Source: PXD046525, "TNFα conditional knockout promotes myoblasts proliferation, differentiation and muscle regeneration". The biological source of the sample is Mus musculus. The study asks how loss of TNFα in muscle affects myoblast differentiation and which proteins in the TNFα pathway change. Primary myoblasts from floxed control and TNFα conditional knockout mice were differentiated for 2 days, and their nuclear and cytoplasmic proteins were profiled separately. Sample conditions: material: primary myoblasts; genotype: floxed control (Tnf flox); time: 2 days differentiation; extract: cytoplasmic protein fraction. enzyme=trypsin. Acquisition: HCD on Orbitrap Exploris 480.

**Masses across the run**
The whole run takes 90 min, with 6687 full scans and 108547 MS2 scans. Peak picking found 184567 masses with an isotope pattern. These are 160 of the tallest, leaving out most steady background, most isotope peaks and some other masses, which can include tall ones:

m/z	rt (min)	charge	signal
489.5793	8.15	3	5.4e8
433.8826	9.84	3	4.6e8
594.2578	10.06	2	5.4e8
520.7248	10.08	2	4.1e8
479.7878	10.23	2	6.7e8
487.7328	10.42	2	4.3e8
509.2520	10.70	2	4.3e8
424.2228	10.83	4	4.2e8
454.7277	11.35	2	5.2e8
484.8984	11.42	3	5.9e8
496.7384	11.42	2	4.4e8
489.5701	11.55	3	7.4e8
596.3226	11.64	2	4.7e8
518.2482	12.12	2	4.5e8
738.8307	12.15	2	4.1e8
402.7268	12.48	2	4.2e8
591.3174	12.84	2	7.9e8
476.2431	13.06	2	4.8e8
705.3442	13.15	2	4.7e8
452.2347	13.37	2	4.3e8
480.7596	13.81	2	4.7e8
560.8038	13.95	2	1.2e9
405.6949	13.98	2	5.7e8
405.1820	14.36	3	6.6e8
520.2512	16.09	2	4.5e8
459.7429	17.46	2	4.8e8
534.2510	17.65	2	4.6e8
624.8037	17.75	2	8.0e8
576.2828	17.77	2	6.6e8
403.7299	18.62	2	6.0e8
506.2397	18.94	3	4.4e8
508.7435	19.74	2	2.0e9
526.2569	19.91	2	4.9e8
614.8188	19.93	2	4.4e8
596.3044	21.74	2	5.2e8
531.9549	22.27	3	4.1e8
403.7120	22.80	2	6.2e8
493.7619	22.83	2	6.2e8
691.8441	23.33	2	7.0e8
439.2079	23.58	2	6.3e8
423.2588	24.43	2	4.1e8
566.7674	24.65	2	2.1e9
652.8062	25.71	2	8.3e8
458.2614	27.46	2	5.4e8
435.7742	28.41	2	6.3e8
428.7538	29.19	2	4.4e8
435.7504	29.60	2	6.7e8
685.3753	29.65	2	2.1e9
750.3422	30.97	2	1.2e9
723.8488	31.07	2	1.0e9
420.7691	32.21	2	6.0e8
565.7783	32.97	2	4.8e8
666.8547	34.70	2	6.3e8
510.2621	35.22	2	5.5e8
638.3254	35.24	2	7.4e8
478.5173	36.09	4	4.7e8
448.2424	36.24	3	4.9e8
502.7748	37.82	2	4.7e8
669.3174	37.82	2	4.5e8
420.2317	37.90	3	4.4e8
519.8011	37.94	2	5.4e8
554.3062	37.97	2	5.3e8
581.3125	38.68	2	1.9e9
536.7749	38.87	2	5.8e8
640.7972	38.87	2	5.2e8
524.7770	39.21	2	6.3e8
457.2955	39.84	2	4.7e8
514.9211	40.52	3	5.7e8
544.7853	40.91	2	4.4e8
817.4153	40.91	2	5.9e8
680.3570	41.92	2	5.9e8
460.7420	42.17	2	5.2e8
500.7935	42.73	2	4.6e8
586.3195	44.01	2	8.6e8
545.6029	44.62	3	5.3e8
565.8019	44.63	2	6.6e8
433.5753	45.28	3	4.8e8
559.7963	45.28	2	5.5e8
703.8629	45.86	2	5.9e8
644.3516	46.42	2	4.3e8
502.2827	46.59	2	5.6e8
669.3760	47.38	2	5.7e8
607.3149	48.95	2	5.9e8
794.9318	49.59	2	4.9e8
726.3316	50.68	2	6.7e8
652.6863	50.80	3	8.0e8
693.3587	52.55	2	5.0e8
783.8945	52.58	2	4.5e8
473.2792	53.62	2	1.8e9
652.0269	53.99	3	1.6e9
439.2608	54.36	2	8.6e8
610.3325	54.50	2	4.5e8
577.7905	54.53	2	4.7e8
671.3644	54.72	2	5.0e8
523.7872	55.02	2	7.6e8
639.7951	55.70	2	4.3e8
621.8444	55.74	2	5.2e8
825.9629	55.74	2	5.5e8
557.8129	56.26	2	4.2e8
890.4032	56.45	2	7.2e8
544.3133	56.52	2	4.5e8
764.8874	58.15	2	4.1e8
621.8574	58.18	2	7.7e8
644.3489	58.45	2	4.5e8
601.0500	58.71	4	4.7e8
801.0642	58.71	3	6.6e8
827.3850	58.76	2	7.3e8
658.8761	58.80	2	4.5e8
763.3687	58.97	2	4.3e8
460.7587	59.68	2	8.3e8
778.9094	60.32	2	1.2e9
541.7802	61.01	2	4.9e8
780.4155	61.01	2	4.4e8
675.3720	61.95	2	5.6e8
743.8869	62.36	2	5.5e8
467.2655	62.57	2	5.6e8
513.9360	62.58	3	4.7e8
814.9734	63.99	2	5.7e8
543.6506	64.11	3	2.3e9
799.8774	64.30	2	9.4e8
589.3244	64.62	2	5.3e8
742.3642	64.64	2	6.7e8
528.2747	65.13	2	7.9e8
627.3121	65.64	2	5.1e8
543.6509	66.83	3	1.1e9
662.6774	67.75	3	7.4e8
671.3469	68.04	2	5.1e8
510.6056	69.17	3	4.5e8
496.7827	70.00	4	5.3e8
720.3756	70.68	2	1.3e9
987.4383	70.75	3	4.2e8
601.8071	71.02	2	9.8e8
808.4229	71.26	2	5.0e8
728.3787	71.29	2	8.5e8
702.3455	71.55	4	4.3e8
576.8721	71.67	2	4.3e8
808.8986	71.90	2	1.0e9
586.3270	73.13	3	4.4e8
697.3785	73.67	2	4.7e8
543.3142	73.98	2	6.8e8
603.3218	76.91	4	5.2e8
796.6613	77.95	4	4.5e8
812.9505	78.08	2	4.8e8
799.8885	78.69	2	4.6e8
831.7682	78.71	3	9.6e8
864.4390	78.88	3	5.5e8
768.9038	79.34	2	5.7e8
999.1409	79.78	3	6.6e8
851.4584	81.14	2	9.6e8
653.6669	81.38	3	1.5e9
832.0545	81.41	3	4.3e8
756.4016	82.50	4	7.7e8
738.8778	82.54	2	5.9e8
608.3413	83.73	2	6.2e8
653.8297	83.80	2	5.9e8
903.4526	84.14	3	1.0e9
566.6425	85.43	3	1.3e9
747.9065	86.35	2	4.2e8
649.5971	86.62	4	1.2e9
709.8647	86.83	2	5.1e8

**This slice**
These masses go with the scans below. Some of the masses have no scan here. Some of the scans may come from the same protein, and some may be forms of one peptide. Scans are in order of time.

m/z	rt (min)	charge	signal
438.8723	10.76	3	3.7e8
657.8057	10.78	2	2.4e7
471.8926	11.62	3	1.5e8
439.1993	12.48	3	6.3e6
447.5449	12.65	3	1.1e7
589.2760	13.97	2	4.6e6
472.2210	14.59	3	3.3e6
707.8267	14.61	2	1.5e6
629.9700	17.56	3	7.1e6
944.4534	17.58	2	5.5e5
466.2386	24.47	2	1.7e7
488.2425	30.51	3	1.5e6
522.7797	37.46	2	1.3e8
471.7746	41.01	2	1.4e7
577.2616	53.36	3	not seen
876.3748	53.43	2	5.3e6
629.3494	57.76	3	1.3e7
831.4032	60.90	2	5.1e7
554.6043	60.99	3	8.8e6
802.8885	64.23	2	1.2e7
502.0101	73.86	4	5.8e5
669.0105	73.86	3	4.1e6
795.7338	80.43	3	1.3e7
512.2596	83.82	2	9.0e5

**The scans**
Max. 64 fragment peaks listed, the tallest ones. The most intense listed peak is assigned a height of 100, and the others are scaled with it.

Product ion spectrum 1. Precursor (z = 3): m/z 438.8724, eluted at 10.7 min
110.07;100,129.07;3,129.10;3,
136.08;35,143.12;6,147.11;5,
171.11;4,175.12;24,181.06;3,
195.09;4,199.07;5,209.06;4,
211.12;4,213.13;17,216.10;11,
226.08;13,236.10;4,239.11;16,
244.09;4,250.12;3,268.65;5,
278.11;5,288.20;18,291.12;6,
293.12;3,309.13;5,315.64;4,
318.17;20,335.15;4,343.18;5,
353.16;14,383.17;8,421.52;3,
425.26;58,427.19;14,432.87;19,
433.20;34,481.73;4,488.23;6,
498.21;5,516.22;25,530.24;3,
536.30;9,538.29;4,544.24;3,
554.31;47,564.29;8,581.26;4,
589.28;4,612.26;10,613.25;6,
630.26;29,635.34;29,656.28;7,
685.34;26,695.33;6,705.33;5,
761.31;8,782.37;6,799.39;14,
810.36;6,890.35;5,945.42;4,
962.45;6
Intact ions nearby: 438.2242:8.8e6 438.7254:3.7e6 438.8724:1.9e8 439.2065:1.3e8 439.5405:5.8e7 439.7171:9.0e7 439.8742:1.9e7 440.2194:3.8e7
Top candidate: HTNYNMEHIR - 99%
Labelled peaks:
110.07	imm H
425.26	y3
554.31	y4
136.08	imm Y
433.20	prec-NH3^3
630.26	b5
685.34	y5
516.22	b4
175.12	y1
432.87	prec-H2O^3
288.20	y2
213.13	y3^2
239.11	b2
353.16	b3
799.39	y6
216.10	int. TN
612.26	b5-H2O
536.30	y4-H2O
761.31	b6
782.37	y6-NH3
962.45	y7
343.18	y5^2
890.35	b7
278.11	int. NY
498.21	b4-H2O
268.65	y4-H2O^2
945.42	y7-NH3
211.12	a2
589.28	y9^2
315.64	b5^2
335.15	b3-H2O
481.73	y7^2
250.12	int. NY-CO
530.24	y8-NH3^2

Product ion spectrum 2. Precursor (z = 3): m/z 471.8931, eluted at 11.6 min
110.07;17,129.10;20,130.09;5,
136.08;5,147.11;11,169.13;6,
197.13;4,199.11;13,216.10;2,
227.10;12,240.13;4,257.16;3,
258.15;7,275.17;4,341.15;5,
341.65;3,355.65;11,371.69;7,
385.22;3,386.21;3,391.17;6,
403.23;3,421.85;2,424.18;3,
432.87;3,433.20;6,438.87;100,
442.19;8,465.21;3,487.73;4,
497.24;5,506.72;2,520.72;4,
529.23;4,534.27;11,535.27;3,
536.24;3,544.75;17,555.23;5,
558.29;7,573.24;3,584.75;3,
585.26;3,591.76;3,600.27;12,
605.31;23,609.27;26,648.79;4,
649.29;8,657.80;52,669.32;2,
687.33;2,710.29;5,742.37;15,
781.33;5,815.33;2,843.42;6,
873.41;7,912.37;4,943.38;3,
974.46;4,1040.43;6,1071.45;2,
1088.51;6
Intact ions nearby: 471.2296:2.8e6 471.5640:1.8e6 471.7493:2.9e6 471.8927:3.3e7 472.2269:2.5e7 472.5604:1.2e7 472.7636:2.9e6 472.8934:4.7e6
Top candidate: VPENTMHAMQQK - 99%
Labelled peaks:
438.87	y11^3
657.80	y11^2
609.27	y10^2
605.31	y5
129.10	y1-H2O
544.75	y9^2
110.07	imm H
742.37	y6
199.11	int. PE-CO
227.10	int. PE
600.27	y10-H2O^2
147.11	y1
534.27	y4
649.29	y11-NH3^2
442.19	int. PENT
873.41	y7
371.69	y6^2
258.15	y2-NH3
169.13	a2
1088.51	y9
341.15	int. PEN
130.09	y1-NH3
710.29	int. PENTMH
487.73	y8^2
974.46	y8
275.17	y2
197.13	b2
648.79	y11-H2O^2
257.16	y2-H2O
573.24	int. PENTM
386.21	y3-NH3
536.24	y9-NH3^2
403.23	y3
216.10	int. NT

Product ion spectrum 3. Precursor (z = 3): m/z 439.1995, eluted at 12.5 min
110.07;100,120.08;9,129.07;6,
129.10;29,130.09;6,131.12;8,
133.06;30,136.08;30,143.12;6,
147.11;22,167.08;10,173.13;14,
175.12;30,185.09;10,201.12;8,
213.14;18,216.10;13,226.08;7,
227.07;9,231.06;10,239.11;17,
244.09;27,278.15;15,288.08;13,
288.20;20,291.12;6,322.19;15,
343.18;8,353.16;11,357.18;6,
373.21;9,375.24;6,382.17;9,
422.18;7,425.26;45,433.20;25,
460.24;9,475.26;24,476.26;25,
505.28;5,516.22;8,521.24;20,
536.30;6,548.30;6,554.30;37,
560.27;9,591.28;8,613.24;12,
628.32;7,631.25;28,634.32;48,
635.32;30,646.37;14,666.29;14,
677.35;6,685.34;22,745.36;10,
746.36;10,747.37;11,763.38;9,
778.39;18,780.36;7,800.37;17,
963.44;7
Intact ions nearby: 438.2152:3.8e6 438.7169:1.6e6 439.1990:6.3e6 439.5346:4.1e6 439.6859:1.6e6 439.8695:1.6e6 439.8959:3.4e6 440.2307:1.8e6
Against scan 1, this peptide measures about 0.98 Da heavier. The peaks in common include scan 1's b4, y1, y2, y3, y3^2, y4, y5 and y5^2. Shifted by that mass: that scan's b5 to 631.25, y6 to 800.37, y7 to 963.44.
Top candidate: HTNYN[+0.9840]MEHIR - 99%
Labelled peaks:
110.07	imm H
425.26	y3
554.30	y4
136.08	imm Y
175.12	y1
631.25	b5
433.20	prec-H2O^3
685.34	y5
288.20	y2
213.14	y3^2
800.37	y6
239.11	b2
216.10	int. TN
613.24	b5-H2O
353.16	b3
343.18	y5^2
516.22	b4
963.44	y7
536.30	y4-H2O

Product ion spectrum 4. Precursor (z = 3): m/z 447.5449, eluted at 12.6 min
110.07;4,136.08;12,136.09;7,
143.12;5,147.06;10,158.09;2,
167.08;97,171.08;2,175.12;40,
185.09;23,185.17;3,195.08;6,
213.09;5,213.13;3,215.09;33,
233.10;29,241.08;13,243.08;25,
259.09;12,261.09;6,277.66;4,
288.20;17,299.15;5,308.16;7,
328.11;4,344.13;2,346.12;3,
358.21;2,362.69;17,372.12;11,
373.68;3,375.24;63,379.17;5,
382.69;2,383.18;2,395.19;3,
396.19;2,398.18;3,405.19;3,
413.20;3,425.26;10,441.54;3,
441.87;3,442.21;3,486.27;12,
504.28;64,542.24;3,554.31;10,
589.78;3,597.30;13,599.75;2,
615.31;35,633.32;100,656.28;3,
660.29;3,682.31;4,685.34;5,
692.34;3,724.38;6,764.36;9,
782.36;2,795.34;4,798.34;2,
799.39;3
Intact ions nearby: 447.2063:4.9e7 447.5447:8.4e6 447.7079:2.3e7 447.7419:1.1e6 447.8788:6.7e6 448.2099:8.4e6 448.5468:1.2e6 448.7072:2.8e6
Against scan 1, this peptide measures about 26.02 Da heavier. The peaks in common include scan 1's y1, y2, y3, y3^2, y4, y5 and y6. Moved by the same mass: scan 1's b3 to 379.17, b4 to 542.24, b5 to 656.28.
Top candidate: [+26.0157]-HTNYNMEHIR - 70%
Labelled peaks:
175.12	y1
288.20	y2
136.08	imm Y
554.31	y4
425.26	y3
136.09	a1
379.17	b3
685.34	y5
110.07	imm H
277.66	y4^2
442.21	prec-NH3^3 iso1
542.24	b4
441.54	prec-H2O^3
656.28	b5
441.87	prec-NH3^3
213.13	y3^2
799.39	y6
158.09	y1-NH3
782.36	y6-NH3

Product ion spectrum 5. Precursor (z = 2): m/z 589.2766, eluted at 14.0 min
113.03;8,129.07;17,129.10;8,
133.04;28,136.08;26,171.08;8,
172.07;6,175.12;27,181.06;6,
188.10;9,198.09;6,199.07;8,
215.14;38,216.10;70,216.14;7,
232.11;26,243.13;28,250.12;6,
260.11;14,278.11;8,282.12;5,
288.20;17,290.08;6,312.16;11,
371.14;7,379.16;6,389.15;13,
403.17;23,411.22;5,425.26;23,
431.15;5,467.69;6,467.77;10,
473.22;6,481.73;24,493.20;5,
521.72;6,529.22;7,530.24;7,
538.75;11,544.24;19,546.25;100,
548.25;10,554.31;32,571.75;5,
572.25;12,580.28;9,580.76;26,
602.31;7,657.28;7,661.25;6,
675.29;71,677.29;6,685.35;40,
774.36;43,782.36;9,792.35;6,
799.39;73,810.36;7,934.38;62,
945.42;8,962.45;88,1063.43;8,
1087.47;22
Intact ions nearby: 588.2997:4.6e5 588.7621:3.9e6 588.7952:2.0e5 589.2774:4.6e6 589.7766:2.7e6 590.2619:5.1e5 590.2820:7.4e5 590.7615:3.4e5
Relative to scan 1, the neutral mass is about 137.06 Da lighter. The peaks in common include scan 1's y1, y2, y3, y4, y5, y6, y7 and y7^2. Shifted by that mass: scan 1's b3 to 216.10 (b2 here), b4 to 379.16 (b3 here).
Top candidate: TNYNMEHIR - 99%
Labelled peaks:
962.45	y7
799.39	y6
216.10	b2
685.35	y5
554.31	y4
175.12	y1
136.08	imm Y
580.76	prec-NH3^2
481.73	y7^2
425.26	y3
288.20	y2
538.75	y8^2
188.10	a2
782.36	y6-NH3
199.07	b2-NH3
278.11	int. NY
945.42	y7-NH3
530.24	y8-NH3^2
250.12	int. NY-CO
379.16	b3
473.22	y7-NH3^2
198.09	b2-H2O

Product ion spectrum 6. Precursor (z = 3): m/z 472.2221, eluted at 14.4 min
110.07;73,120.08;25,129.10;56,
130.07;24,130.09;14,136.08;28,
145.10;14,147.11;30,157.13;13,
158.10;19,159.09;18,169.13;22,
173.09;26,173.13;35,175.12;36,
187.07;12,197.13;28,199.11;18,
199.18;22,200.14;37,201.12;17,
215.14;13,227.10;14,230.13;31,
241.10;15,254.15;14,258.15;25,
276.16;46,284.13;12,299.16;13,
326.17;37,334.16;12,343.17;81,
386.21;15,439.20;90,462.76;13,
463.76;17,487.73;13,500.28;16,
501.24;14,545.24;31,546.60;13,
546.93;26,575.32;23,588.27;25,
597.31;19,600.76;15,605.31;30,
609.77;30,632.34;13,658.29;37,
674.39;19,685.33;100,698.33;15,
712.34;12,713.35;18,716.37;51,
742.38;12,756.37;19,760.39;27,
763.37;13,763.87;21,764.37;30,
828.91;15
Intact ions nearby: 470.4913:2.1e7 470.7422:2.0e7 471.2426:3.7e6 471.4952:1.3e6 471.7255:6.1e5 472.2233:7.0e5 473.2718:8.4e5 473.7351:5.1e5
Compared with scan 2, this peptide measures about 0.99 Da heavier. The peaks in common include that scan's b2, y1, y5 and y8^2. Moved by the same mass, divided by the ion's charge: scan 2's y9^2 to 545.24, y10^2 to 609.77, y11^2 to 658.29, y11^3 to 439.20.
Top candidate: VPEN[+0.9840]TMHAMQQK - 98%
Labelled peaks:
439.20	y11^3
110.07	imm H
129.10	y1-H2O
658.29	y11^2
326.17	b3
545.24	y9^2
147.11	y1
605.31	y5
609.77	y10^2
197.13	b2
588.27	y5-NH3
169.13	a2
600.76	y10-H2O^2
130.09	y1-NH3
487.73	y8^2

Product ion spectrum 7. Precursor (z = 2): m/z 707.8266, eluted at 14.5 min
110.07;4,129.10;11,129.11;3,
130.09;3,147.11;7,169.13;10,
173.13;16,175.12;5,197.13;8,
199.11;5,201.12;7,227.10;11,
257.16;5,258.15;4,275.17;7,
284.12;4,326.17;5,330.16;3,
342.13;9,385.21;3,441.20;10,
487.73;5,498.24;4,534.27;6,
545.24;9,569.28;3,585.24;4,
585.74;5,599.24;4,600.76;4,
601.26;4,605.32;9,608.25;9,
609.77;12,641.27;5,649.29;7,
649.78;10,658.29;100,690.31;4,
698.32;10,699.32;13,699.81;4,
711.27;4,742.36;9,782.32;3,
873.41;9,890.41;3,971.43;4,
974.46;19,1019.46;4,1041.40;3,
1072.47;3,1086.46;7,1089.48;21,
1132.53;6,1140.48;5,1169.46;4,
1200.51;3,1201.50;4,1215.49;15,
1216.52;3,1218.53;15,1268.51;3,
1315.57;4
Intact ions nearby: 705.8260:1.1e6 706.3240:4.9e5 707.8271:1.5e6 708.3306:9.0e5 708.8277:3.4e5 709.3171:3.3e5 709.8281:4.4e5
The same neutral mass as scan 6, at another charge and at about the same time. Recurring here: scan 6's b2, b3, y1, y5, y8^2, y9^2, y10^2 and y11^2.
Top candidate: VPEN[+0.9840]TMHAMQQK - 99%
Labelled peaks:
658.29	y11^2
1089.48	y9
974.46	y8
1218.53	y10
699.32	prec-NH3^2
609.77	y10^2
129.10	y1-H2O
227.10	int. PE
169.13	a2
441.20	b4
649.78	y11-NH3^2
873.41	y7
605.32	y5
545.24	y9^2
742.36	y6
342.13	int. PEN[+0.9840]
197.13	b2
147.11	y1
649.29	y11-H2O^2
275.17	y2
534.27	y4
199.11	int. PE-CO
1140.48	b10
326.17	b3
257.16	y2-H2O
487.73	y8^2
258.15	y2-NH3
110.07	imm H
1315.57	y11
601.26	y10-H2O^2 iso1
1201.50	y10-NH3
600.76	y10-H2O^2
1200.51	y10-H2O
130.09	y1-NH3
1072.47	y9-NH3

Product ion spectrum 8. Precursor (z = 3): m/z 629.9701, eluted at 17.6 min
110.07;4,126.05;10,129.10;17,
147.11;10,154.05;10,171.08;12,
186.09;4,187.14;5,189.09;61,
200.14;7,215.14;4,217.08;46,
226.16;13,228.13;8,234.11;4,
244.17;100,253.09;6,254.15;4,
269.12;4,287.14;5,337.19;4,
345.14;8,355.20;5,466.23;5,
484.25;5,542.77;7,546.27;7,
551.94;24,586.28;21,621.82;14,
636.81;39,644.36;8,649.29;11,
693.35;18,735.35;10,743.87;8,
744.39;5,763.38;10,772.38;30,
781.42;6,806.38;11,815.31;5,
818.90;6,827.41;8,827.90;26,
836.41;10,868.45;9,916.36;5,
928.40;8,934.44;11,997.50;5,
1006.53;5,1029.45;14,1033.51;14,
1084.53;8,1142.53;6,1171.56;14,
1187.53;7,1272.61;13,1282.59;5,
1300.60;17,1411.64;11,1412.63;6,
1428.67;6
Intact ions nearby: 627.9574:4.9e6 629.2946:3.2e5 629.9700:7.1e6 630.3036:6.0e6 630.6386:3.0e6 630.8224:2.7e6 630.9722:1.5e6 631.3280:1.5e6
Top candidate: SEQGTLTSSESHSEAIPK - 99%
Labelled peaks:
244.17	y2
189.09	a2
217.08	b2
636.81	y12^2
772.38	y15^2
827.90	y16-NH3^2
586.28	y11^2
693.35	y13^2
129.10	y1-H2O
1171.56	y11
226.16	y2-H2O
1272.61	y12
836.41	y16^2
147.11	y1
763.38	y15-H2O^2
868.45	y8
743.87	y14^2
1084.53	y10
827.41	y16-H2O^2
345.14	b3
644.36	y6
542.77	y10^2
781.42	y7
187.14	int. TL-CO
287.14	int. QGT
997.50	y9
215.14	int. TL
186.09	int. QG
110.07	imm H
269.12	int. QGT-H2O

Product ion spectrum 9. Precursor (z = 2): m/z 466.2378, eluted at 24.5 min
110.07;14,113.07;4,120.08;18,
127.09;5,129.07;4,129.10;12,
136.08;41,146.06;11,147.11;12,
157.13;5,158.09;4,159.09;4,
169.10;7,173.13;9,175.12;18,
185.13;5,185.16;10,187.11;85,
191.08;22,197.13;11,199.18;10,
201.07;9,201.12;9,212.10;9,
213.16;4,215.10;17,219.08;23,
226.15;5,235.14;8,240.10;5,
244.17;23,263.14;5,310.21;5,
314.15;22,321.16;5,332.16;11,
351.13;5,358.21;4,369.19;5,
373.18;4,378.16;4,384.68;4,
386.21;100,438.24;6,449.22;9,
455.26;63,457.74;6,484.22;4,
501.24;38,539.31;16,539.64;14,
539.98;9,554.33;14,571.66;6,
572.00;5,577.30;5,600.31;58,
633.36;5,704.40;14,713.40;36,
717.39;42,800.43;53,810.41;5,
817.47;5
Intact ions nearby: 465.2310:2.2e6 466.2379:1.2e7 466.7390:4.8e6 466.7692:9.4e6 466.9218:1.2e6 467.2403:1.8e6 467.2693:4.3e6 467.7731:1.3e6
Top candidate: MSIVDPNR - 99%
Labelled peaks:
386.21	y3
600.31	y5
800.43	y7
501.24	y4
713.40	y6
219.08	b2
314.15	b3-H2O
191.08	a2
175.12	y1
332.16	b3
201.07	b2-H2O
369.19	y3-NH3
158.09	y1-NH3
484.22	y4-NH3

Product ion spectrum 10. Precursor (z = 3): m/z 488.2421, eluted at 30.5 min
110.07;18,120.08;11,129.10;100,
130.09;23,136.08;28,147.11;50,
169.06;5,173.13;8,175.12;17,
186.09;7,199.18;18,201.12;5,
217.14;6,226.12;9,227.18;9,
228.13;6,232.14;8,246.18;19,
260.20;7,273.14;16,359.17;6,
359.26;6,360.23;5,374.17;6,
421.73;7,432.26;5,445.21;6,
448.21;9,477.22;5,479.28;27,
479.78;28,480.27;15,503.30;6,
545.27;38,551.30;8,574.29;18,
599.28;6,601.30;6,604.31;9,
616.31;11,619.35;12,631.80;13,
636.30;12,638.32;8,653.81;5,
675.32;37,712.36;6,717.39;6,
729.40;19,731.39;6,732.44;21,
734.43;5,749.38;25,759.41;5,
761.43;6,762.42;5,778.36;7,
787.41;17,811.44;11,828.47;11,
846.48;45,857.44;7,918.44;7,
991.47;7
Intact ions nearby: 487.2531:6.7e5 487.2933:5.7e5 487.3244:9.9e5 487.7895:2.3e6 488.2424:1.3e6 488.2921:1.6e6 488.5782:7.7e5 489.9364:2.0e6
Top candidate: LSN[+0.9840]RPAFMPSEGR - 99%
Labelled peaks:
545.27	y5
675.32	y12^2
574.29	y10^2
787.41	b7
175.12	y1
273.14	y5^2
631.80	y11^2
120.08	imm F
448.21	y4
173.13	a2
232.14	y2
551.30	b5-H2O
991.47	y9
201.12	b2
759.41	a7

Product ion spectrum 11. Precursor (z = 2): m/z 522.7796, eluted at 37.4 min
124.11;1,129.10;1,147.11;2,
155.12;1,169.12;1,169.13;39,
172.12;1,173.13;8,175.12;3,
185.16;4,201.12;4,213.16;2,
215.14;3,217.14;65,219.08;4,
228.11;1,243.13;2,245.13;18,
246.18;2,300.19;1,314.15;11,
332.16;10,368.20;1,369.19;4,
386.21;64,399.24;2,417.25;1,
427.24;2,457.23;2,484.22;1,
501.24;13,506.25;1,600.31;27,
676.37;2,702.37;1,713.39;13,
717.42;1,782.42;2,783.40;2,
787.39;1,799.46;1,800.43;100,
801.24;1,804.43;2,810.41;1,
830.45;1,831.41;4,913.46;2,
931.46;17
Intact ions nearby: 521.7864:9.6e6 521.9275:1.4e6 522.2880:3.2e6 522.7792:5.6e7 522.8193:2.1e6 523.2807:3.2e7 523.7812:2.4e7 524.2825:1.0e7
Against scan 9, the neutral mass is about 113.08 Da heavier. Shared peaks include scan 9's y1, y3, y4, y5, y6 and y7. Moved by the same mass: scan 9's b2 to 332.16 (b3 here).
Top candidate: IMSIVDPNR - 99%
Labelled peaks:
800.43	y7
217.14	a2
386.21	y3
600.31	y5
245.13	b2
931.46	y8
501.24	y4
713.39	y6
314.15	b3-H2O
332.16	b3
173.13	int. SI-CO
185.16	int. IV-CO
369.19	y3-NH3
201.12	int. SI
219.08	int. MS
175.12	y1
913.46	y8-H2O
783.40	y7-NH3
427.24	b4-H2O
213.16	int. IV
782.42	y7-H2O
457.23	y8-H2O^2
484.22	y4-NH3
368.20	y3-H2O

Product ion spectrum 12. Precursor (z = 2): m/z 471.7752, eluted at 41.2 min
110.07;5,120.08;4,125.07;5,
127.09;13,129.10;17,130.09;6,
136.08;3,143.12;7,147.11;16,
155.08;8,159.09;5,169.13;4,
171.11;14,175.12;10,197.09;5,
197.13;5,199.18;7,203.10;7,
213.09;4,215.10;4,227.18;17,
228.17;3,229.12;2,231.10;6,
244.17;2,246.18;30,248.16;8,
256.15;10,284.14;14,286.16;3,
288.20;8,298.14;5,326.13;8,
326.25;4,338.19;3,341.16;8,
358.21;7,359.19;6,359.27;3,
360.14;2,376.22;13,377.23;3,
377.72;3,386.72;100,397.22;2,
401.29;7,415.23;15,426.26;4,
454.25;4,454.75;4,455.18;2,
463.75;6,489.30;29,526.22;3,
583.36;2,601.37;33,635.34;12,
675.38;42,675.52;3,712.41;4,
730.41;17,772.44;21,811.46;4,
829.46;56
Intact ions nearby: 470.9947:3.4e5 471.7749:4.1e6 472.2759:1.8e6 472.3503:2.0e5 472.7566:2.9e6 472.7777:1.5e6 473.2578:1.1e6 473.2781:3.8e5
Top candidate: IGPWIQTK - 99%
Labelled peaks:
386.72	y6^2
829.46	y7
675.38	y5
489.30	y4
772.44	y6
129.10	y1-H2O
147.11	y1
415.23	y7^2
171.11	b2
284.14	int. PW
376.22	y3
127.09	int. GP-CO
256.15	int. PW-CO
155.08	int. GP
341.16	int. GPW
248.16	y2
143.12	a2
358.21	y3-H2O
130.09	y1-NH3
359.19	y3-NH3
159.09	imm W
454.25	b4
377.72	y6-H2O^2
338.19	y5^2
397.22	int. PWI

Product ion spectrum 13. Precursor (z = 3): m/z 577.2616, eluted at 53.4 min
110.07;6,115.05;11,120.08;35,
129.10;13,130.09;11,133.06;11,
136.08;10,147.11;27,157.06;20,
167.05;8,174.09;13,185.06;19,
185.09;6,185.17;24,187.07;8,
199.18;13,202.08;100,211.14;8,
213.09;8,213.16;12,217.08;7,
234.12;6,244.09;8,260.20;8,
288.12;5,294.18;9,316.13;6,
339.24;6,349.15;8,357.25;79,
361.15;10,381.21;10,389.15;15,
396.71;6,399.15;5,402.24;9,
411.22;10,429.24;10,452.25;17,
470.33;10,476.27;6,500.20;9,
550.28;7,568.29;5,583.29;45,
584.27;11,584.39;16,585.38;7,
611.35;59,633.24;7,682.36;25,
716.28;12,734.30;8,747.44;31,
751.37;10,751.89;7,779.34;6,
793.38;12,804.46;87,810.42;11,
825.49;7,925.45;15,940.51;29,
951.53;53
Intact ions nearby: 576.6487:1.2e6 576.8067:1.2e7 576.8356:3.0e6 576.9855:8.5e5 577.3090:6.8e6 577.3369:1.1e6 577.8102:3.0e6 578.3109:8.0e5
Top candidate: ETADTDTADQVMASFK - 99%
Labelled peaks:
583.29	y5
120.08	imm F
147.11	y1
682.36	y6
452.25	y4
925.45	y8
129.10	y1-H2O
716.28	b7-H2O
130.09	y1-NH3
810.42	y7
381.21	y3
294.18	y2
500.20	b5-H2O
213.09	b2-H2O
633.24	b6
396.71	y7-H2O^2
399.15	b4-H2O
288.12	int. TAD
Another precursor seems to contribute: SNFGYNIPLK (2+), giving b2 202.08, y2 260.20, b3 349.15, y3 357.25, y4 470.33, y6 747.44, y7 804.46, y8 951.53

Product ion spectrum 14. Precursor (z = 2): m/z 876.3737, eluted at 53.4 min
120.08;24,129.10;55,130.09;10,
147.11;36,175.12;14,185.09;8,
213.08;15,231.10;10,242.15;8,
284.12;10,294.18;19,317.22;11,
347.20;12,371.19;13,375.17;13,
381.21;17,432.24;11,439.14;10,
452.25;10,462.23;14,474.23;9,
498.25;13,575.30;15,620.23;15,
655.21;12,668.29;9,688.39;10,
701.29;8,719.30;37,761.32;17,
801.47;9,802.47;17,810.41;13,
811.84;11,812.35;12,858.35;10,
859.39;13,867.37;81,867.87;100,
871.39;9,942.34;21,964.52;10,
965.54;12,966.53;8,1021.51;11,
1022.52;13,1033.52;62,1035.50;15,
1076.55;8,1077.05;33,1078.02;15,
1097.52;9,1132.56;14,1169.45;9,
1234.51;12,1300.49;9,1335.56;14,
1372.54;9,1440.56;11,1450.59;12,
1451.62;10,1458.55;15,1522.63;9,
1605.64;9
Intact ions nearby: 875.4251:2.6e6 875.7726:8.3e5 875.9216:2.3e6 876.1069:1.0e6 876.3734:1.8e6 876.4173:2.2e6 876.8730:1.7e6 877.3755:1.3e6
Relative to scan 13, the neutral mass is about 21.97 Da heavier. Shared peaks include that scan's y1, y2, y3, y4 and y7. Shifted by that mass: scan 13's b6 to 655.21.
Top candidate: ETADTDTADQVMASFK + a sodium ion in place of a proton (+21.982 Da) (site open) - 90%
Labelled peaks:
867.87	prec-H2O^2 iso1
867.37	prec-H2O^2
129.10	y1-H2O
147.11	y1
120.08	imm F
294.18	y2
761.32	y14^2
381.21	y3
213.08	b2-H2O
1458.55	b14
810.41	y7
655.21	b6
1450.59	y13
1440.56	b14-H2O
811.84	y15^2
452.25	y4
130.09	y1-NH3
231.10	b2
439.14	b4
284.12	b3-H2O
1300.49	b12
1169.45	b11
1605.64	b15
1097.52	y10

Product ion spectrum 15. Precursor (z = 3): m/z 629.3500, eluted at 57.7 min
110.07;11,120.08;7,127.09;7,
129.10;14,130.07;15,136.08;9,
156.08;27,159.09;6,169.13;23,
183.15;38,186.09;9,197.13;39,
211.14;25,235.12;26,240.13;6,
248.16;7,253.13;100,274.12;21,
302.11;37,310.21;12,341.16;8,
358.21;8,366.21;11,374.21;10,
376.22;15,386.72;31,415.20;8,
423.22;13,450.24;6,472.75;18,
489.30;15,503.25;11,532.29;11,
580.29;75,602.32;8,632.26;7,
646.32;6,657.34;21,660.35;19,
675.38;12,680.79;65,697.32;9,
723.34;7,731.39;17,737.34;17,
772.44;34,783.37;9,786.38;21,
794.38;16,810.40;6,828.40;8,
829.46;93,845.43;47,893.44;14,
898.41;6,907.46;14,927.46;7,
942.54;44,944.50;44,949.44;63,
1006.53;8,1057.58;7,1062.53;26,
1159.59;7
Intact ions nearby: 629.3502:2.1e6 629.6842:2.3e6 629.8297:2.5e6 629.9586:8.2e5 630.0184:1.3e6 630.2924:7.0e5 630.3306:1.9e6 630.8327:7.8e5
Compared with scan 12, this peptide measures about 943.49 Da heavier. Recurring here: that scan's y2, y3, y4, y5, y6, y6^2 and y7.
Top candidate: KQFGAQANVIGPWIQTK - 99%
Labelled peaks:
829.46	y7
845.43	b8
944.50	b9
942.54	y8
772.44	y6
386.72	y6^2
660.35	b6
472.75	b9^2
731.39	b7
376.22	y3
489.30	y4
129.10	y1-H2O
423.22	b8^2
675.38	y5
532.29	b5
341.16	int. GPW
828.40	b8-NH3
358.21	y3-H2O
120.08	b2-H2O^2
1057.58	b10
248.16	y2
927.46	b9-NH3
159.09	imm W
240.13	b2-NH3

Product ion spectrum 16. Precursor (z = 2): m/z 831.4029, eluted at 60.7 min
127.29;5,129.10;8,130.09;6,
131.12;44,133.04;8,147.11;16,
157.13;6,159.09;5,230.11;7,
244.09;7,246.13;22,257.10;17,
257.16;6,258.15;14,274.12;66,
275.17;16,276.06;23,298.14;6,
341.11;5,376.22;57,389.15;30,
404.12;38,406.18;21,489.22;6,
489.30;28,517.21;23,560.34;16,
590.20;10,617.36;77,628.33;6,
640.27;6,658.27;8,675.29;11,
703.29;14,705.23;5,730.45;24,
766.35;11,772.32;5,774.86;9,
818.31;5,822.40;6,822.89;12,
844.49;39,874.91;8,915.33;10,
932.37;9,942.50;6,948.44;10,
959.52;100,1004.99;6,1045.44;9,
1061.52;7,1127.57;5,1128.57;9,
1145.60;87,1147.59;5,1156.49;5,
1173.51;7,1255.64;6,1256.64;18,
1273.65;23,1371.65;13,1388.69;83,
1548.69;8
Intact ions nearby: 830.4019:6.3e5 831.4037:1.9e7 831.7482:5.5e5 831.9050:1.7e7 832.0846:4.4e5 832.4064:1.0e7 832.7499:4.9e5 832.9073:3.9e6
Top candidate: IC[+57.0215]DQWDNLGALTQK - 99%
Labelled peaks:
959.52	y9
1145.60	y10
1388.69	y12
617.36	y6
274.12	b2
376.22	y3
844.49	y8
404.12	int. C[+57.0215]DQ
389.15	b3
489.30	y4
730.45	y7
276.06	int. C[+57.0215]D
1273.65	y11
517.21	b4
246.13	a2
1256.64	y11-NH3
147.11	y1
560.34	y5
275.17	y2
258.15	y2-NH3
703.29	b5
1371.65	y12-NH3
822.89	prec-NH3^2
766.35	y13-NH3^2
675.29	a5
590.20	int. C[+57.0215]DQW
915.33	b7-NH3
1045.44	b8
1128.57	y10-NH3
774.86	y13^2
932.37	b7
129.10	y1-H2O
133.04	imm C(cam)
230.11	int. TQ
244.09	int. DQ
1173.51	b10
489.22	a4
257.16	y2-H2O
628.33	y11-H2O^2
822.40	prec-H2O^2
130.09	y1-NH3
942.50	y9-NH3
1255.64	y11-H2O
159.09	imm W
818.31	b6

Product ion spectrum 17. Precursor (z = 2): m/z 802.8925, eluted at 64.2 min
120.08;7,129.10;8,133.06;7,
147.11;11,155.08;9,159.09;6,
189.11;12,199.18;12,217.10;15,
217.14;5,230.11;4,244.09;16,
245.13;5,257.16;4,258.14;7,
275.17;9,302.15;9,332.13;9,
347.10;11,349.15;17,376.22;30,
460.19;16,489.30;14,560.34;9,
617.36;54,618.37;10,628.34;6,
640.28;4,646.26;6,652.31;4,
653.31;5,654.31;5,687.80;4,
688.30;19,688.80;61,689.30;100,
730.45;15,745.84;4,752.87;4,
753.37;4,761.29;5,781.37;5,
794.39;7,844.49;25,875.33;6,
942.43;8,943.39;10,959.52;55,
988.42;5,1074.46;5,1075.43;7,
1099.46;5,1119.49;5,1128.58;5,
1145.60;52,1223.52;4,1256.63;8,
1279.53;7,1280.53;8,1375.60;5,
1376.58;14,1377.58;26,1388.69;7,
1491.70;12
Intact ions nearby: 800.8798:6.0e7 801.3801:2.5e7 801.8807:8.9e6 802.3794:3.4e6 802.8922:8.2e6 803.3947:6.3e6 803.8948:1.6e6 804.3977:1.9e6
Against scan 16, the neutral mass is about 57.02 Da lighter. Shared peaks include scan 16's y4, y5, y6, y7, y8, y9, y10 and y12. Moved by the same mass: scan 16's b2 to 217.10, b3 to 332.13, b4 to 460.19, b5 to 646.26, b6 to 761.29.
Top candidate: ICDQWDNLGALTQK - 99%
Labelled peaks:
959.52	y9
617.36	y6
1145.60	y10
376.22	y3
844.49	y8
244.09	int. DQ
460.19	b4
730.45	y7
217.10	b2
489.30	y4
1491.70	y13
189.11	a2
347.10	int. CDQ
147.11	y1
332.13	b3
560.34	y5
275.17	y2
1256.63	y11-NH3
129.10	y1-H2O
1388.69	y12
258.14	y2-NH3
159.09	imm W
646.26	b5
988.42	b8
761.29	b6
257.16	y2-H2O
230.11	int. TQ

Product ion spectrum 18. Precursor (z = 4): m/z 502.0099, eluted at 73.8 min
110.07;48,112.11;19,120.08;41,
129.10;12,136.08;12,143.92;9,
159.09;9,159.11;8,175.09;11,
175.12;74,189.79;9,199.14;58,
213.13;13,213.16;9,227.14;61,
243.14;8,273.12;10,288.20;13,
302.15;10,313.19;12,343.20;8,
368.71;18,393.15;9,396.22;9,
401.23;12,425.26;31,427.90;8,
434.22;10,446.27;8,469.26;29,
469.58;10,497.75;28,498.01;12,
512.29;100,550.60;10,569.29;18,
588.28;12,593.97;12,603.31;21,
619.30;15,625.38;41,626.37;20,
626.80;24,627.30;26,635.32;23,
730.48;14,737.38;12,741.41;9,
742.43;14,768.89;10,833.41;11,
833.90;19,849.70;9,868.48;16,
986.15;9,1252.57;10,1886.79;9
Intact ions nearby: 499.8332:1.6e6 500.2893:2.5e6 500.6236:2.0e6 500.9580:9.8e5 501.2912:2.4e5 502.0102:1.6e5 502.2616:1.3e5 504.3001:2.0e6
Top candidate: [+26.0157]-ISIEMHGTLEDQLSHLR - 85%
Labelled peaks:
512.29	y4
175.12	y1
227.14	b2
199.14	a2
110.07	imm H
625.38	y5
425.26	y3
469.26	b4
497.75	prec-NH3^4
627.30	b11^2 iso1
626.80	b11^2
112.11	a1
569.29	b10^2
368.71	y6-NH3^2
868.48	y7
213.13	y3^2
288.20	y2
313.19	y5^2
498.01	prec-NH3^4 iso1
833.41	y14^2
1252.57	b11
768.89	y13^2
243.14	int. IE

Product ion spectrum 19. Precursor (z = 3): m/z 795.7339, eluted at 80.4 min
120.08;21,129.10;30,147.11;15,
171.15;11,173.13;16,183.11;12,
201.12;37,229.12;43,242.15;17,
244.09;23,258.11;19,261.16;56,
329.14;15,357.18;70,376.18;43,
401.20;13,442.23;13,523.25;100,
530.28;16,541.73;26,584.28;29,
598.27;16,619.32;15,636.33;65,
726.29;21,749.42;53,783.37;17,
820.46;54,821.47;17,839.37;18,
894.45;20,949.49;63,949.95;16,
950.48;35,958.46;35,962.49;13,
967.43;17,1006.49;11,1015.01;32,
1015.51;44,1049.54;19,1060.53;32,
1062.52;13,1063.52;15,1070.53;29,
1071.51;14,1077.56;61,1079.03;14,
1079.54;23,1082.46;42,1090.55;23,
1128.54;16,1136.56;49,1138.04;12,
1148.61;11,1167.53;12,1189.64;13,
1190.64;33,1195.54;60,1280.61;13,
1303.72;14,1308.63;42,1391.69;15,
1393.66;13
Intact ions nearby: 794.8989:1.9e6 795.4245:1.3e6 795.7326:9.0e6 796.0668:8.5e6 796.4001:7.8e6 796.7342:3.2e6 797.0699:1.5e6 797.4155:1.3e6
Top candidate: IDQLECDHQLIQEALIFDNK - 99%
Labelled peaks:
523.25	y4
357.18	b3
636.33	y5
949.49	y8
1077.56	y9
1195.54	b10
261.16	y2
820.46	y7
749.42	y6
1136.56	y19^2
1015.51	y17^2 iso1
229.12	b2
376.18	y3
1308.63	b11
1082.46	b9
201.12	a2
958.46	y16^2
1190.64	y10
1060.53	y9-NH3
1015.01	y17^2
129.10	y1-H2O
1070.53	y18-NH3^2
541.73	b9^2
244.09	int. DQ
120.08	imm F
258.11	int. QE
783.37	b13^2
242.15	int. QL
530.28	y9-H2O^2
949.95	y16-NH3^2
598.27	b10^2
329.14	int. QEA
147.11	y1
1303.72	y11
1079.03	y18^2
1006.49	y17-NH3^2

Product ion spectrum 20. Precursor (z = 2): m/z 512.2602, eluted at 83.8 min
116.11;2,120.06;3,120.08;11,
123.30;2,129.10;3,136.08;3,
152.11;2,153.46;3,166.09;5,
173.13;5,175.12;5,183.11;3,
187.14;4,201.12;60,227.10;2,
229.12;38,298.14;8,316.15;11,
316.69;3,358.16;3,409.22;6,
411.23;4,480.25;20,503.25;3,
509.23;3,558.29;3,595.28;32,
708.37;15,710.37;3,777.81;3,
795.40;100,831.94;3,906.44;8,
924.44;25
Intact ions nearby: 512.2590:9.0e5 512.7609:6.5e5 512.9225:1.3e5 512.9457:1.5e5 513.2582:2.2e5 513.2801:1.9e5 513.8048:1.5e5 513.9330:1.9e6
Top candidate: VESLDASFR - 99%
Labelled peaks:
795.40	y7
201.12	a2
229.12	b2
595.28	y5
924.44	y8
480.25	y4
708.37	y6
120.08	imm F
316.15	b3
906.44	y8-H2O
298.14	y5^2
409.22	y3
175.12	y1
411.23	b4-H2O
503.25	prec-H2O^2

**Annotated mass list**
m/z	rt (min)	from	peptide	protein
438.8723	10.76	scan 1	HTNYNMEHIR	Actn1
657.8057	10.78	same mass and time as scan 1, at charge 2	HTNYNMEHIR	Actn1
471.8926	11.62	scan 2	VPENTMHAMQQK	Actn1
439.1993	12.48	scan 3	HTNYN[+0.9840]MEHIR	Actn1
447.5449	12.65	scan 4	[+26.0157]-HTNYNMEHIR (uncertain)	Actn1, if the peptide is right
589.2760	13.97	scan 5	TNYNMEHIR	Actn1
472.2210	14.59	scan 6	VPEN[+0.9840]TMHAMQQK	Actn1
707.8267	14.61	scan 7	VPEN[+0.9840]TMHAMQQK	Actn1
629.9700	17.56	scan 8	SEQGTLTSSESHSEAIPK	Dlgap4
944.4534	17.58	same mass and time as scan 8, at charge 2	SEQGTLTSSESHSEAIPK	Dlgap4
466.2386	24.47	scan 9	MSIVDPNR	Actn1
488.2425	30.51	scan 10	LSN[+0.9840]RPAFMPSEGR	Actn1 (or a close relative)
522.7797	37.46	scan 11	IMSIVDPNR	Actn1
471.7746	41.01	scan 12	IGPWIQTK	Actn1
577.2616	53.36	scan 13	ETADTDTADQVMASFK	Actn1
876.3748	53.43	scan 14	ETADTDTADQVMASFK with a sodium ion in place of a proton (+21.982 Da); the site is not settled	Actn1
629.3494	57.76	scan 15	KQFGAQANVIGPWIQTK	Actn1
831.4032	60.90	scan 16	IC[+57.0215]DQWDNLGALTQK	Actn1
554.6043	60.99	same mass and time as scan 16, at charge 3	IC[+57.0215]DQWDNLGALTQK	Actn1
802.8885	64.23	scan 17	ICDQWDNLGALTQK	Actn1
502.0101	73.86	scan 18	[+26.0157]-ISIEMHGTLEDQLSHLR	Actn1
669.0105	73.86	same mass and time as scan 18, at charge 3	[+26.0157]-ISIEMHGTLEDQLSHLR	Actn1
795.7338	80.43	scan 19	IDQLECDHQLIQEALIFDNK	Actn1
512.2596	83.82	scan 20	VESLDASFR	Ssr1

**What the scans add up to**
- Scans 1, 2, 3, 5, 6, 7, 9, 10, 11, 12, 13, 14, 15, 16, 17, 18 and 19: 12 peptides of Alpha-actinin-1 (Actn1, Q7TPR4). These scans cover residues 301-312, 347-359, 479-492, 633-649, 656-672, 685-714, 795-803 and 819-834 of its 892 residues. 1 of the peptides could also come from a close relative. Scan 4 may belong here too.